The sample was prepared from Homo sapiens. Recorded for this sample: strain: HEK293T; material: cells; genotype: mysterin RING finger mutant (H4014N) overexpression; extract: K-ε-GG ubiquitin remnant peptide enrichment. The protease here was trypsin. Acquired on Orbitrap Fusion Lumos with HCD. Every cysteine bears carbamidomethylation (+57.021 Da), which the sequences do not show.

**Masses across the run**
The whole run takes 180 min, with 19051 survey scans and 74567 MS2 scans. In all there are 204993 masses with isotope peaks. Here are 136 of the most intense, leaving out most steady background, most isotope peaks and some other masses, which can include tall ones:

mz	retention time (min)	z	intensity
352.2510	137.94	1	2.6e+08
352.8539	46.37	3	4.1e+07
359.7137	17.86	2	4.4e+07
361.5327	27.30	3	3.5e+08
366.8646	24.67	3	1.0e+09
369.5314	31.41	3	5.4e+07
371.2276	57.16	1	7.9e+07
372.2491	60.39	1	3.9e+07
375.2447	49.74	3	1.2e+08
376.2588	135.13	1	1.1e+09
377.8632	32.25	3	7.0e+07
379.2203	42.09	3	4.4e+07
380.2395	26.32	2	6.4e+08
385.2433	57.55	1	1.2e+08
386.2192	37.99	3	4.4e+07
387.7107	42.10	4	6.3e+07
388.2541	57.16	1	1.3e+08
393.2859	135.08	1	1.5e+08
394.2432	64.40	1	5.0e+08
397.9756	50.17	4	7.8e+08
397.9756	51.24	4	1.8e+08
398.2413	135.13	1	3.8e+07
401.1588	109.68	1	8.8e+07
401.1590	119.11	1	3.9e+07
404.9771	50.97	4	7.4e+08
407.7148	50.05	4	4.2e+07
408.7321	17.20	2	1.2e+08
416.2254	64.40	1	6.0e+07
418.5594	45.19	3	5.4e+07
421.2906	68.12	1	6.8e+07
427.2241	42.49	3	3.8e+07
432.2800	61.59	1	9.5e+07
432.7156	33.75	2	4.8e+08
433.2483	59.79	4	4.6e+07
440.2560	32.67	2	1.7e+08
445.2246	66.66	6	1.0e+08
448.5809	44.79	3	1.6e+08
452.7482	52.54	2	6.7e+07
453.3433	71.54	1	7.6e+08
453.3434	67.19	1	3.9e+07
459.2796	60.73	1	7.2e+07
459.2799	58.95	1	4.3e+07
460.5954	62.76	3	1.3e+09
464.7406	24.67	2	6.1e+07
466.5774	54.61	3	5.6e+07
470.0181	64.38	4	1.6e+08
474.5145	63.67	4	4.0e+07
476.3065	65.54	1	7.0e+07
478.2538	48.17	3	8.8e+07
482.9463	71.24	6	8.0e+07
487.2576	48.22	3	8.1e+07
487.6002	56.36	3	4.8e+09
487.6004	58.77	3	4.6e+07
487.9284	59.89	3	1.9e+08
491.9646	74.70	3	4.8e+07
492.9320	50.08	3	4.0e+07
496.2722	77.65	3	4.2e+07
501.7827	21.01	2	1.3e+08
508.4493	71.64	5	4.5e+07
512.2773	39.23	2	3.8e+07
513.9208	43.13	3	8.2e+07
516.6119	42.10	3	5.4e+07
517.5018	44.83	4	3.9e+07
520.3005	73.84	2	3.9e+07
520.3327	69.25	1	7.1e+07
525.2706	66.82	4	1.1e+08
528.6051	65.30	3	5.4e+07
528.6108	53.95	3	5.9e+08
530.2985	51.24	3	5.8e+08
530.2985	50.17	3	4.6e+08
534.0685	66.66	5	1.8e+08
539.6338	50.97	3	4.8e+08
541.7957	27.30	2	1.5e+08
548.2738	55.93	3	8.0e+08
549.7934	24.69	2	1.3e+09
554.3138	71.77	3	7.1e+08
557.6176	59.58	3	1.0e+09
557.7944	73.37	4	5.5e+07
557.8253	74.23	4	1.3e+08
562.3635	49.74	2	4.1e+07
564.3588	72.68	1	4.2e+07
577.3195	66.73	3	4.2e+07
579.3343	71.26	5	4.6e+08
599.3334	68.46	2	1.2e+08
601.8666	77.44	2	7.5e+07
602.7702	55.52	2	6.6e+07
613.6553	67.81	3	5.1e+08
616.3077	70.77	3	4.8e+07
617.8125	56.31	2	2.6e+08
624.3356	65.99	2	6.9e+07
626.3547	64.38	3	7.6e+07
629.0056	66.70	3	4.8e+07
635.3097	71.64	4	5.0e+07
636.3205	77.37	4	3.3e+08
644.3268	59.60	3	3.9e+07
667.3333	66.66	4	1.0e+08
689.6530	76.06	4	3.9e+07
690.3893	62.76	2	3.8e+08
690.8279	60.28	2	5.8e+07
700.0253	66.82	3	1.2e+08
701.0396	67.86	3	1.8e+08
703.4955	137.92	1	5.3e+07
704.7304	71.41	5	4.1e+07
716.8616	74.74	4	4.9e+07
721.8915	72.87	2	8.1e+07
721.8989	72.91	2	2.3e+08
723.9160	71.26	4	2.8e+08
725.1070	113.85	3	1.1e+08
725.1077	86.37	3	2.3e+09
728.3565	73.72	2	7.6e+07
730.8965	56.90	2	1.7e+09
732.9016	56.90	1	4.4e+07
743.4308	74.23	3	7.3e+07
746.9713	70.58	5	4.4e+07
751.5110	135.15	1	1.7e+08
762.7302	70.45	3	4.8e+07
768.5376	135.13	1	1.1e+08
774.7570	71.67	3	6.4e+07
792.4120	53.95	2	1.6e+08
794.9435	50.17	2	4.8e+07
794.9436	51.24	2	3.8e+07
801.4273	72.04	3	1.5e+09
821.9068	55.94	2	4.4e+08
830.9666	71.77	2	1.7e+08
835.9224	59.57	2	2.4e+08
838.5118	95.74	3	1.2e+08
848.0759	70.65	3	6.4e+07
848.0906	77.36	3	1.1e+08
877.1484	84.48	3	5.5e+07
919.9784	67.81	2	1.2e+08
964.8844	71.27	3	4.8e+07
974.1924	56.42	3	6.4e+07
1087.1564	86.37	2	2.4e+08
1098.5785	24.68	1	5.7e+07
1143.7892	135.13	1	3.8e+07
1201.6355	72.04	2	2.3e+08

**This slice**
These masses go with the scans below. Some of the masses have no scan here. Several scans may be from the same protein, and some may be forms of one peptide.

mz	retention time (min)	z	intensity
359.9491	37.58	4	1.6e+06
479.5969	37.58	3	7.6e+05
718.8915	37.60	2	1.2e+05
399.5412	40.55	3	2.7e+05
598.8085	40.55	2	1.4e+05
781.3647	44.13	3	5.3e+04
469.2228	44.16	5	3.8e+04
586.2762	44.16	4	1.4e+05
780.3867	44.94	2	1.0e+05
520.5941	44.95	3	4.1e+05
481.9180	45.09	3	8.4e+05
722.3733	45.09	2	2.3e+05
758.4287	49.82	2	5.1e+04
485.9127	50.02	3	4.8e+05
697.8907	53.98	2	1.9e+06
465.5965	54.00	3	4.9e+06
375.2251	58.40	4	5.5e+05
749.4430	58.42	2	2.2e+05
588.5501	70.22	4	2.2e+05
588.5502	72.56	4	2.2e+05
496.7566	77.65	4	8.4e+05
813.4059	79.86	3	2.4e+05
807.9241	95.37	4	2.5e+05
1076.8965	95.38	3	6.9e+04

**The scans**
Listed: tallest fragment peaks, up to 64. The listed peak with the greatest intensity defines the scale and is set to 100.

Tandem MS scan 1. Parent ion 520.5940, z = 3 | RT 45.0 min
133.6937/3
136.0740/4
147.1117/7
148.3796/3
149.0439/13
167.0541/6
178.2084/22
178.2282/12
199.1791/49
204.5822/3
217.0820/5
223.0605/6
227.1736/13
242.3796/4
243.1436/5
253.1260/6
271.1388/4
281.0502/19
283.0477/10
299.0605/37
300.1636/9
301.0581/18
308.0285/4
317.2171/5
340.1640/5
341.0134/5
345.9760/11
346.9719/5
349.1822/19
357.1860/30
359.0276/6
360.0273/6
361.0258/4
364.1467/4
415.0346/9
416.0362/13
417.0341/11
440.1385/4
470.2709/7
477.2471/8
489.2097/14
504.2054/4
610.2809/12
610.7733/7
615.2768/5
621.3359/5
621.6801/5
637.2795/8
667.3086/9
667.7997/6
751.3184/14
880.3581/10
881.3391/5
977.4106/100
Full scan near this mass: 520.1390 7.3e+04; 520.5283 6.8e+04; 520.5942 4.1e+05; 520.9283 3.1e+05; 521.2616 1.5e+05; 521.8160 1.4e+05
Labelled peaks:
147.1117,y(1)
317.2171,y(3)
477.2471,y(4)
637.2795,y(5)
751.3184,y(6)
880.3581,y(7)
977.4106,y(8)
489.2097,y(8)^2+
610.2809,y(9)^2+
667.3086,y(10)^2+
227.1736,b(2)
199.1791,a(2)
357.1860,int(NK(+114.04))
470.2709,int(LNK(+114.04))
Best candidate: LLNK(+114.04)PENCCGLK - high
Protein: Inhibitor of nuclear factor kappa-B kinase subunit alpha (CHUK, O15111)

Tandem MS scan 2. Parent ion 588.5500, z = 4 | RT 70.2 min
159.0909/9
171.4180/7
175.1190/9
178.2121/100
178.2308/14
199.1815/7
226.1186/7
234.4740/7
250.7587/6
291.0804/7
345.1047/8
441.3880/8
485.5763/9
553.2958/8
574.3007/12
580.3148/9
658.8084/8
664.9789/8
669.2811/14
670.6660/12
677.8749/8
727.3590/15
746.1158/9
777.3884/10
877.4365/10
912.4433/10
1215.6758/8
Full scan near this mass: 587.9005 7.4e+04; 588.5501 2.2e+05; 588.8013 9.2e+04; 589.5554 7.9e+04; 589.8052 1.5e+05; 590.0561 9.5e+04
Labelled peaks:
175.1190,y(1)
669.2811,y(5)
727.3590,y(12)^2+
912.4433,y(16)^2+
670.6660,y(17)^3+
159.0909,immonium W
Best candidate: K(+114.04)VWAEAVHYVSGLKEDYSR - fairly high
Protein: Inhibitor of nuclear factor kappa-B kinase subunit alpha (CHUK, O15111)

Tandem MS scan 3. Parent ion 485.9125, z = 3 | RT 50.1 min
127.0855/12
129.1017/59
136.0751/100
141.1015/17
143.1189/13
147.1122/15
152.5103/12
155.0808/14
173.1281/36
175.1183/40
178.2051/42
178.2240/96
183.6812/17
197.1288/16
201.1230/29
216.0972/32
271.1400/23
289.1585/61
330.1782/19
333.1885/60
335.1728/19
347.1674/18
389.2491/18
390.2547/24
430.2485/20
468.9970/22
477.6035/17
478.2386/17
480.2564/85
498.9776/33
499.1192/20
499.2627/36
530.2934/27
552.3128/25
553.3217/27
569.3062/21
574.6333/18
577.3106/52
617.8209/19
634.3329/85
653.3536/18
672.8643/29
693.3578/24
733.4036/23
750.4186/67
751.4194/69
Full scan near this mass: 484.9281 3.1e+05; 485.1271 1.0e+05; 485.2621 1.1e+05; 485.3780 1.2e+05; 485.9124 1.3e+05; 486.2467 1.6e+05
Labelled peaks:
175.1183,y(1)
333.1885,y(3)
480.2564,y(4)
577.3106,y(5)
289.1585,y(5)^2+
634.3329,y(6)
330.1782,b(2)
530.2934,b(4)
693.3578,b(5)
136.0751,immonium Y
Best candidate: SK(+114.04)TVYEGPFASR - high
Protein: Inhibitor of nuclear factor kappa-B kinase subunit alpha (CHUK, O15111)

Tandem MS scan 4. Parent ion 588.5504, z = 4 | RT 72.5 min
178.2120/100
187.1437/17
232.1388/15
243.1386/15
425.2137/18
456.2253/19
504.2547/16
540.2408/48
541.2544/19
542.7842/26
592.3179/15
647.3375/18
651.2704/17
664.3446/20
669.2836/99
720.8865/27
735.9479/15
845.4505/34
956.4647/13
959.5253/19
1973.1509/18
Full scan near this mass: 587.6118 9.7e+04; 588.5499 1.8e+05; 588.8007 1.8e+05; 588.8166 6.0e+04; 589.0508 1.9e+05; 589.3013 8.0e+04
Labelled peaks:
425.2137,y(3)
540.2408,y(4)
669.2836,y(5)
542.7842,b(9)^2+
592.3179,b(10)^2+
664.3446,b(12)^2+
720.8865,b(13)^2+
651.2704,y(5)-H2O
Best candidate: KVWAEAVHYVSGLK(+114.04)EDYSR - fairly high
Protein: Inhibitor of nuclear factor kappa-B kinase subunit alpha (CHUK, O15111)

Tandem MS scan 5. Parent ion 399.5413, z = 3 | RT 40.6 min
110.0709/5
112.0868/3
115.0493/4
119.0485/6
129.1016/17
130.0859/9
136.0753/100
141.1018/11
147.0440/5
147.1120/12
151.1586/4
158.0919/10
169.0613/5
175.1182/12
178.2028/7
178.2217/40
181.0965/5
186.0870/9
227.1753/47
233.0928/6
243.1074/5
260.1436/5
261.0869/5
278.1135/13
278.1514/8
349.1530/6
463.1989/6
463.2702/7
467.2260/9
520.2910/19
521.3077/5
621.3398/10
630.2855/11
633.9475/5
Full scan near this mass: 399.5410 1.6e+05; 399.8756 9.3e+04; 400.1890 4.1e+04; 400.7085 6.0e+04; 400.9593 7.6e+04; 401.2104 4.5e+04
Labelled peaks:
147.1120,y(1)
278.1514,y(2)
520.2910,y(3)
621.3398,y(4)
278.1135,b(2)
349.1530,b(3)
463.1989,b(4)
129.1016,y(1)-H2O
130.0859,y(1)-NH3
260.1436,y(2)-H2O
261.0869,b(2)-NH3
158.0919,int(NA-CO)
186.0870,int(NA)
136.0753,immonium Y
Best candidate: YNANLTK(+114.04)MK - high
Protein: Inhibitor of nuclear factor kappa-B kinase subunit alpha (CHUK, O15111)

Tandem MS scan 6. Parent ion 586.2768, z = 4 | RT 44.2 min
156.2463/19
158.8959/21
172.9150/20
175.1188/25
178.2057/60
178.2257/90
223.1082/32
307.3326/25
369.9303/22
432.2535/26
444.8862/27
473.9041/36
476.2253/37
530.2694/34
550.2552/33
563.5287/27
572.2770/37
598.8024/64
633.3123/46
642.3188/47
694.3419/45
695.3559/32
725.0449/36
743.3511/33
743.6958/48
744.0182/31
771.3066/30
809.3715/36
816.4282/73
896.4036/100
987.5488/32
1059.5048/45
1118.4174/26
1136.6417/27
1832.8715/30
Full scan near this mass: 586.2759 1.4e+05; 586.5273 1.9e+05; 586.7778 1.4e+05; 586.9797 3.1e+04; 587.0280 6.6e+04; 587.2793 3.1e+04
Labelled peaks:
694.3419,y(6)
809.3715,y(7)
896.4036,y(8)
1059.5048,y(17)^2+
530.2694,b(8)^2+
598.8024,b(9)^2+
642.3188,b(10)^2+
550.2552,b(13)^3+
633.3123,b(10)-H2O^2+
Best candidate: (-17.03)-QLK(+114.04)HRPSDHSYSDSTEMVK - fairly high
Protein: Inhibitor of nuclear factor kappa-B kinase subunit alpha (CHUK, O15111)

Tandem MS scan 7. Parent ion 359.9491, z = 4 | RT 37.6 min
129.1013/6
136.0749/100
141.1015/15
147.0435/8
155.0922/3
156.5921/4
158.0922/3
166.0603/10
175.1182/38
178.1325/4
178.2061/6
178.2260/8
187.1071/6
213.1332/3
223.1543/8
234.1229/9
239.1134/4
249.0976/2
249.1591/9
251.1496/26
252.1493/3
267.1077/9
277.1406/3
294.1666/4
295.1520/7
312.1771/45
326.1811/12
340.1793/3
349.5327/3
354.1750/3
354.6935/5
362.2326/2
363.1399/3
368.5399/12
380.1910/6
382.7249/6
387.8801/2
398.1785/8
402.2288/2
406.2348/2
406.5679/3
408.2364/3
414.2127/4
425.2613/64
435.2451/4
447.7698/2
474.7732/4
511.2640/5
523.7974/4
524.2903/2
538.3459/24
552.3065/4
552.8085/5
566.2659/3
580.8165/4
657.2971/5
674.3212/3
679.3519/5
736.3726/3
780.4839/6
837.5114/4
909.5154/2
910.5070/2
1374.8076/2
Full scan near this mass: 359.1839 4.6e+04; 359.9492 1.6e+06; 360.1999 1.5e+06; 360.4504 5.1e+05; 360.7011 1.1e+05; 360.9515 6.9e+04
Labelled peaks:
175.1182,y(1)
312.1771,y(2)
156.5921,y(2)^2+
425.2613,y(3)
213.1332,y(3)^2+
538.3459,y(4)
780.4839,y(5)
447.7698,y(6)^2+
580.8165,y(8)^2+
414.2127,b(3)
657.2971,b(5)
158.0922,y(1)-NH3
294.1666,y(2)-H2O
295.1520,y(2)-NH3
408.2364,y(3)-NH3
249.1591,a(2)
223.1543,int(LH-CO)
239.1134,int(HE-CO)
249.0976,int(HE-H2O)
251.1496,int(LH)
267.1077,int(HE)
380.1910,int(LHE)
136.0749,immonium Y
Best candidate: YLHENK(+114.04)IIHR - high
Protein: Inhibitor of nuclear factor kappa-B kinase subunit alpha (CHUK, O15111)

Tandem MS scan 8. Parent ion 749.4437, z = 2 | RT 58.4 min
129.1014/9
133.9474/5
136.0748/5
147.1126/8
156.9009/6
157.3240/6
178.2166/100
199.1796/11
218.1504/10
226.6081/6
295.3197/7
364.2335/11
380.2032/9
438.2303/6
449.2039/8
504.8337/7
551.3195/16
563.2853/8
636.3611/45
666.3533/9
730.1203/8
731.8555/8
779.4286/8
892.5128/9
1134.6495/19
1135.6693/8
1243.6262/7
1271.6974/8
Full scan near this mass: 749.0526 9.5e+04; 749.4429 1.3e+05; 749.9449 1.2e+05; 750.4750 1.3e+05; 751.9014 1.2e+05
Labelled peaks:
147.1126,y(1)
218.1504,y(2)
438.2303,y(4)
551.3195,y(5)
666.3533,y(6)
779.4286,y(7)
892.5128,y(8)
1134.6495,y(9)
1271.6974,y(10)
636.3611,y(10)^2+
364.2335,b(3)
129.1014,y(1)-H2O
199.1796,a(2)
380.2032,int(HK(+114.04))
449.2039,int(DLGY)
136.0748,immonium Y
Best candidate: IIHK(+114.04)IIDLGYAK - medium / LIHK(+114.04)IIDLGYAK - very low
I/L variants: identical fragment masses.
Protein: Inhibitor of nuclear factor kappa-B kinase subunit alpha (CHUK, O15111) (or a close relative)

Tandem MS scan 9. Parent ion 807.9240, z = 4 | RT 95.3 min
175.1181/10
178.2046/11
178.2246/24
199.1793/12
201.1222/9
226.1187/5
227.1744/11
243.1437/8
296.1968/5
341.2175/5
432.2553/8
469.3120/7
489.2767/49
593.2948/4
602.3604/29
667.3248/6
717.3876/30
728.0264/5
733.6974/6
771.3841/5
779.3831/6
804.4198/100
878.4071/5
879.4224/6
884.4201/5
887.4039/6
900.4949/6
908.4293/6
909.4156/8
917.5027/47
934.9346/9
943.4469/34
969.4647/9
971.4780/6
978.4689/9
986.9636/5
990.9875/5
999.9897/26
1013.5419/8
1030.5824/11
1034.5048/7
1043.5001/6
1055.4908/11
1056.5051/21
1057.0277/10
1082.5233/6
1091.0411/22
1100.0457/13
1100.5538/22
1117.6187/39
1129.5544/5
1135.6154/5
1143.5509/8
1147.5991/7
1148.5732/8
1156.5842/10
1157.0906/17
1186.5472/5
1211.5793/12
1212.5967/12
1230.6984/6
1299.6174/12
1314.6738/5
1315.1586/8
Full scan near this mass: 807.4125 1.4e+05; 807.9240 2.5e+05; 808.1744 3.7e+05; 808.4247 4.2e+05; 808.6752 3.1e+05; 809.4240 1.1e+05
Labelled peaks:
175.1181,y(1)
432.2553,y(4)
489.2767,y(5)
602.3604,y(6)
717.3876,y(7)
804.4198,y(8)
917.5027,y(9)
1030.5824,y(10)
1117.6187,y(11)
1230.6984,y(12)
227.1744,b(2)
341.2175,b(3)
469.3120,b(4)
1299.6174,b(11)
771.3841,b(12)^2+
879.4224,b(14)^2+
943.4469,b(15)^2+
999.9897,b(16)^2+
1100.0457,b(18)^2+
733.6974,b(18)^3+
1156.5842,b(19)^2+
934.9346,b(15)-NH3^2+
990.9875,b(16)-H2O^2+
1091.0411,b(18)-H2O^2+
199.1793,a(2)
201.1222,int(LS)
243.1437,int(NK)
1100.5538,b(18)^2+ 13C
1157.0906,b(19)^2+ 13C
Best candidate: LLNKPENCCGLK(+114.04)ESQILSLLSDIGSGIR - high
Protein: Inhibitor of nuclear factor kappa-B kinase subunit alpha (CHUK, O15111)

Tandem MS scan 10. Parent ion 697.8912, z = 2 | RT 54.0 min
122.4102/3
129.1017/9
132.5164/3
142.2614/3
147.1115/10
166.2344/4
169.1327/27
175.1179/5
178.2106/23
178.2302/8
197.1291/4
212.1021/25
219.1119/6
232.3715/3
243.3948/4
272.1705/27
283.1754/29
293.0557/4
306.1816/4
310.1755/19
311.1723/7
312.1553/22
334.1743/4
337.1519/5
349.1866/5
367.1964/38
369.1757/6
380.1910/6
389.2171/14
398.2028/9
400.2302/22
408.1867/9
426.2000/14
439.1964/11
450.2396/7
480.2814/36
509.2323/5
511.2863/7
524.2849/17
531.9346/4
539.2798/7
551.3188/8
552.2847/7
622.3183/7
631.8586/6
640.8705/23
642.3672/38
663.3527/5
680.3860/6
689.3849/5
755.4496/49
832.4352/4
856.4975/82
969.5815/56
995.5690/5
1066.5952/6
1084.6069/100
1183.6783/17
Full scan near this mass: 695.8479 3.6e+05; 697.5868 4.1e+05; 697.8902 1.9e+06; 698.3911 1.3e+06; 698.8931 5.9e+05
Labelled peaks:
175.1179,y(1)
272.1705,y(2)
400.2302,y(3)
642.3672,y(4)
755.4496,y(5)
856.4975,y(6)
969.5815,y(7)
1084.6069,y(8)
1183.6783,y(9)
640.8705,y(10)^2+
212.1021,b(3)
311.1723,b(4)
426.2000,b(5)
539.2798,b(6)
1066.5952,y(8)-H2O
631.8586,y(10)-H2O^2+
408.1867,b(5)-H2O
622.3183,b(7)-H2O
283.1754,a(4)
398.2028,a(5)
511.2863,a(6)
689.3849,prec-NH3^2+
169.1327,int(PV-CO)
197.1291,int(PV)
312.1553,int(PVD)
369.1757,int(GPVD)
Best candidate: GGPVDLTLK(+114.04)QPR - high
Protein: Inhibitor of nuclear factor kappa-B kinase subunit alpha (CHUK, O15111)

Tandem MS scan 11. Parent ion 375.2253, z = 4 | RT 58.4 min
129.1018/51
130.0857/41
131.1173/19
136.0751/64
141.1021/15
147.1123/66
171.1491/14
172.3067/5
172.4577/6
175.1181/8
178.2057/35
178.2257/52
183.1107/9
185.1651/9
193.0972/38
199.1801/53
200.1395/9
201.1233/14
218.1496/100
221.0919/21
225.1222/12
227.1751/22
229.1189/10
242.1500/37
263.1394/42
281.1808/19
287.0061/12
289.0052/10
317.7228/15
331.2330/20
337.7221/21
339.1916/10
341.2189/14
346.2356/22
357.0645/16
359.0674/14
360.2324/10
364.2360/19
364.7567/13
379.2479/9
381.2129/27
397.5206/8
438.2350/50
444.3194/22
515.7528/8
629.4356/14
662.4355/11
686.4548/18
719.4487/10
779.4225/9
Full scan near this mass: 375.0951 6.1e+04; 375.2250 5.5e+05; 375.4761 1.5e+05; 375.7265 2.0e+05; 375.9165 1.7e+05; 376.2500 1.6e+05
Labelled peaks:
147.1123,y(1)
218.1496,y(2)
381.2129,y(3)
438.2350,y(4)
779.4225,y(7)
227.1751,b(2)
364.2360,b(3)
719.4487,b(5)
360.2324,b(5)^2+
129.1018,y(1)-H2O
130.0857,y(1)-NH3
200.1395,y(2)-H2O
201.1233,y(2)-NH3
199.1801,a(2)
193.0972,int(GY-CO)
221.0919,int(GY)
229.1189,int(ID)
136.0751,immonium Y
Best candidate: IIHK(+114.04)IIDLGYAK - medium / LIHK(+114.04)IIDLGYAK - very low
I/L variants: identical fragment masses.
Protein: Inhibitor of nuclear factor kappa-B kinase subunit alpha (CHUK, O15111) (or a close relative)

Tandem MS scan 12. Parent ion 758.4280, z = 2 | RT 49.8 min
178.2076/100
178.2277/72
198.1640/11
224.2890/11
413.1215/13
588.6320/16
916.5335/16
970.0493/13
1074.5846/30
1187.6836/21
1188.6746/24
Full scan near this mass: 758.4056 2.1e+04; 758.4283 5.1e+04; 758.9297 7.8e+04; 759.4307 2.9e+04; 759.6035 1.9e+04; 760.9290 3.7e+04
Labelled peaks:
916.5335,y(7)
1074.5846,y(9)
1187.6836,y(10)
Best candidate: NTLISASQQLK(+114.04)AK - medium / NTLISASQQLKAK(+114.04) - very low
The peaks do not settle the modification site.
Protein: Inhibitor of nuclear factor kappa-B kinase subunit alpha (CHUK, O15111)

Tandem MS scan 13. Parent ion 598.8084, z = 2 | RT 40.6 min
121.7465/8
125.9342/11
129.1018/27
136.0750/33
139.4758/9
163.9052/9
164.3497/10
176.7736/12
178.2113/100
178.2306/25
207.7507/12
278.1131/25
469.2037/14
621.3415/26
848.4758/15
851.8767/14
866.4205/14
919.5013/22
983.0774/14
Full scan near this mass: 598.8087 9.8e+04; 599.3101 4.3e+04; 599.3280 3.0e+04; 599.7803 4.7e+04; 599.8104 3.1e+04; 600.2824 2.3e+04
Labelled peaks:
621.3415,y(4)
848.4758,y(6)
919.5013,y(7)
278.1131,b(2)
129.1018,y(1)-H2O
136.0750,immonium Y
Best candidate: YNANLTK(+114.04)MK - fairly high
Protein: Inhibitor of nuclear factor kappa-B kinase subunit alpha (CHUK, O15111)

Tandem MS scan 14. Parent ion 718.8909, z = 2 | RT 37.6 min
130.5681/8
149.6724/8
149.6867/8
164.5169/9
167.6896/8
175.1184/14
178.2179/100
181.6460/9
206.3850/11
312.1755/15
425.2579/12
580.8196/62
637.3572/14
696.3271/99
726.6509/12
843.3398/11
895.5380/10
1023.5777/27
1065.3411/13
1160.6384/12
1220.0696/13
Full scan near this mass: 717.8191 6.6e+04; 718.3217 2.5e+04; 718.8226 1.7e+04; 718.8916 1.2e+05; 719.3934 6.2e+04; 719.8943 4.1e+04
Same neutral mass as scan 7, in a different charge state and at about the same time. Shared peaks include scan 7's y(1), y(2), y(3) and y(8)^2+.
Labelled peaks:
175.1184,y(1)
312.1755,y(2)
425.2579,y(3)
1023.5777,y(7)
1160.6384,y(8)
580.8196,y(8)^2+
637.3572,y(9)^2+
Best candidate: YLHENK(+114.04)IIHR - high
Protein: Inhibitor of nuclear factor kappa-B kinase subunit alpha (CHUK, O15111)

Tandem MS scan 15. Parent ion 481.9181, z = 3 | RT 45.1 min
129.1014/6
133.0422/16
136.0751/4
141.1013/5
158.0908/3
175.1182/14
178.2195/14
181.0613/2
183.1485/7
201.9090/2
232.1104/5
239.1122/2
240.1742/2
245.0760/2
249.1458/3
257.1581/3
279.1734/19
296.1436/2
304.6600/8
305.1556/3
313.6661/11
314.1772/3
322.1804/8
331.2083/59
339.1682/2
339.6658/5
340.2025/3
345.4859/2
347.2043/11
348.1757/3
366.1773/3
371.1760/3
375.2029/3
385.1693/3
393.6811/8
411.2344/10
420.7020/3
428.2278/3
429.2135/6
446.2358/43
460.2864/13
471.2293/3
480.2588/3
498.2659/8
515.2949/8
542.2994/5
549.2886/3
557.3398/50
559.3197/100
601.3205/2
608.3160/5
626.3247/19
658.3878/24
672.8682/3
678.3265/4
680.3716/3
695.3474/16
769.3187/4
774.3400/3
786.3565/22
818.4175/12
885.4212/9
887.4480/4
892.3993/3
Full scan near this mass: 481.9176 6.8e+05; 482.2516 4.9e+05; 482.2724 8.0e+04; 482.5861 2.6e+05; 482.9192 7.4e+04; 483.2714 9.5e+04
Labelled peaks:
175.1182,y(1)
331.2083,y(3)
446.2358,y(4)
559.3197,y(5)
658.3878,y(6)
818.4175,y(7)
411.2344,b(3)
498.2659,b(4)
626.3247,b(5)
313.6661,b(5)^2+
786.3565,b(6)
393.6811,b(6)^2+
885.4212,b(7)
158.0908,y(1)-NH3
257.1581,y(2)-NH3
428.2278,y(4)-H2O
429.2135,y(4)-NH3
480.2588,b(4)-H2O
608.3160,b(5)-H2O
304.6600,b(5)-H2O^2+
305.1556,b(5)-NH3^2+
385.1693,b(6)-NH3^2+
133.0422,immonium C(cam)
Best candidate: K(+114.04)PASQCVLDGVR - high
Protein: Inhibitor of nuclear factor kappa-B kinase subunit alpha (CHUK, O15111)

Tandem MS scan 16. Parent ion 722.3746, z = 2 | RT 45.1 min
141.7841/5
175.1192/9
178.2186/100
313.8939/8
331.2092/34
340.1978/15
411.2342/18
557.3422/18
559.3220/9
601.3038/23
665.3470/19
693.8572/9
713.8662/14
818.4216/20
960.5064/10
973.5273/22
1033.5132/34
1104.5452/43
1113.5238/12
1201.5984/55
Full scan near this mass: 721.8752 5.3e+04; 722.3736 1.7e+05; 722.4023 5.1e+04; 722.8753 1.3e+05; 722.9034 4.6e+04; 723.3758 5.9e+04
The same neutral mass as scan 15, at another charge and at about the same time. Recurring here: that scan's b(3), y(1), y(3), y(5) and y(7).
Labelled peaks:
175.1192,y(1)
331.2092,y(3)
559.3220,y(5)
818.4216,y(7)
1033.5132,y(9)
1104.5452,y(10)
1201.5984,y(11)
601.3038,y(11)^2+
340.1978,b(2)
411.2342,b(3)
1113.5238,b(9)
713.8662,prec-NH3^2+
Best candidate: K(+114.04)PASQCVLDGVR - high
Protein: Inhibitor of nuclear factor kappa-B kinase subunit alpha (CHUK, O15111)

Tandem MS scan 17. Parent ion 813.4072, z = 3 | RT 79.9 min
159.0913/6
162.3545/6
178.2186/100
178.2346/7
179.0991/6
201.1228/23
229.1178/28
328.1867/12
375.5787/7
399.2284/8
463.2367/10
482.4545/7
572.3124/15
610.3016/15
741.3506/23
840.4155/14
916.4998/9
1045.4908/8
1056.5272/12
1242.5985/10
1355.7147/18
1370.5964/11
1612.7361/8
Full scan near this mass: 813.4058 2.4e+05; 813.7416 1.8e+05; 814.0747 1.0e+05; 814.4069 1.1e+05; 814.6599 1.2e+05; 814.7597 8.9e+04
Labelled peaks:
463.2367,y(4)
610.3016,y(5)
741.3506,y(6)
840.4155,y(7)
1370.5964,y(12)
1612.7361,y(13)
229.1178,b(2)
328.1867,b(3)
399.2284,b(4)
1045.4908,b(18)-NH3^2+
201.1228,a(2)
Best candidate: VEVALSNIK(+114.04)EADNTVMFMQGK - fairly high
Protein: Inhibitor of nuclear factor kappa-B kinase subunit alpha (CHUK, O15111)

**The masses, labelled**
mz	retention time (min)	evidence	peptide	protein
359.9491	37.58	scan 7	YLHENK(+114.04)IIHR	CHUK
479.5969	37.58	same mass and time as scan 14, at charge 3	YLHENK(+114.04)IIHR	CHUK
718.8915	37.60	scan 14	YLHENK(+114.04)IIHR	CHUK
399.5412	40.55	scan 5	YNANLTK(+114.04)MK	CHUK
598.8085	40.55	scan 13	YNANLTK(+114.04)MK	CHUK
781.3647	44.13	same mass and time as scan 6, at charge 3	(-17.03)-QLK(+114.04)HRPSDHSYSDSTEMVK	CHUK
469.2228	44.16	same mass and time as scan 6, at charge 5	(-17.03)-QLK(+114.04)HRPSDHSYSDSTEMVK	CHUK
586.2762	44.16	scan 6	(-17.03)-QLK(+114.04)HRPSDHSYSDSTEMVK	CHUK
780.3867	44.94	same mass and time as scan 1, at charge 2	LLNK(+114.04)PENCCGLK	CHUK
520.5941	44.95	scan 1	LLNK(+114.04)PENCCGLK	CHUK
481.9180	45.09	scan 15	K(+114.04)PASQCVLDGVR	CHUK
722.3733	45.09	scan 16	K(+114.04)PASQCVLDGVR	CHUK
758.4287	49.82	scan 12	NTLISASQQLK(+114.04)AK (site uncertain)	CHUK
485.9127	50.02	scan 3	SK(+114.04)TVYEGPFASR	CHUK
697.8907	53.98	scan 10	GGPVDLTLK(+114.04)QPR	CHUK
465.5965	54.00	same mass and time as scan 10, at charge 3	GGPVDLTLK(+114.04)QPR	CHUK
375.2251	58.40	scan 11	IIHK(+114.04)IIDLGYAK (I or L uncertain)	CHUK (or a close relative)
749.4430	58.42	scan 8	IIHK(+114.04)IIDLGYAK (I or L uncertain)	CHUK (or a close relative)
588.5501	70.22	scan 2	K(+114.04)VWAEAVHYVSGLKEDYSR	CHUK
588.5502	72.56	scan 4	KVWAEAVHYVSGLK(+114.04)EDYSR	CHUK
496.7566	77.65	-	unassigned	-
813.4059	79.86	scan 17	VEVALSNIK(+114.04)EADNTVMFMQGK	CHUK
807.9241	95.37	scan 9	LLNKPENCCGLK(+114.04)ESQILSLLSDIGSGIR	CHUK
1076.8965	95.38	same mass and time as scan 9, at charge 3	LLNKPENCCGLK(+114.04)ESQILSLLSDIGSGIR	CHUK

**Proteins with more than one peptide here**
- Scans 1, 2, 3, 4, 5, 6, 7, 8, 9, 10, 11, 12, 13, 14, 15, 16 and 17: 12 peptides of Inhibitor of nuclear factor kappa-B kinase subunit alpha (CHUK, O15111). These scans cover residues 106-143, 159-170, 288-299, 366-377, 390-401, 425-443, 458-479, 570-588 and 625-645 of its 745 residues. 1 of the peptides could also come from a close relative.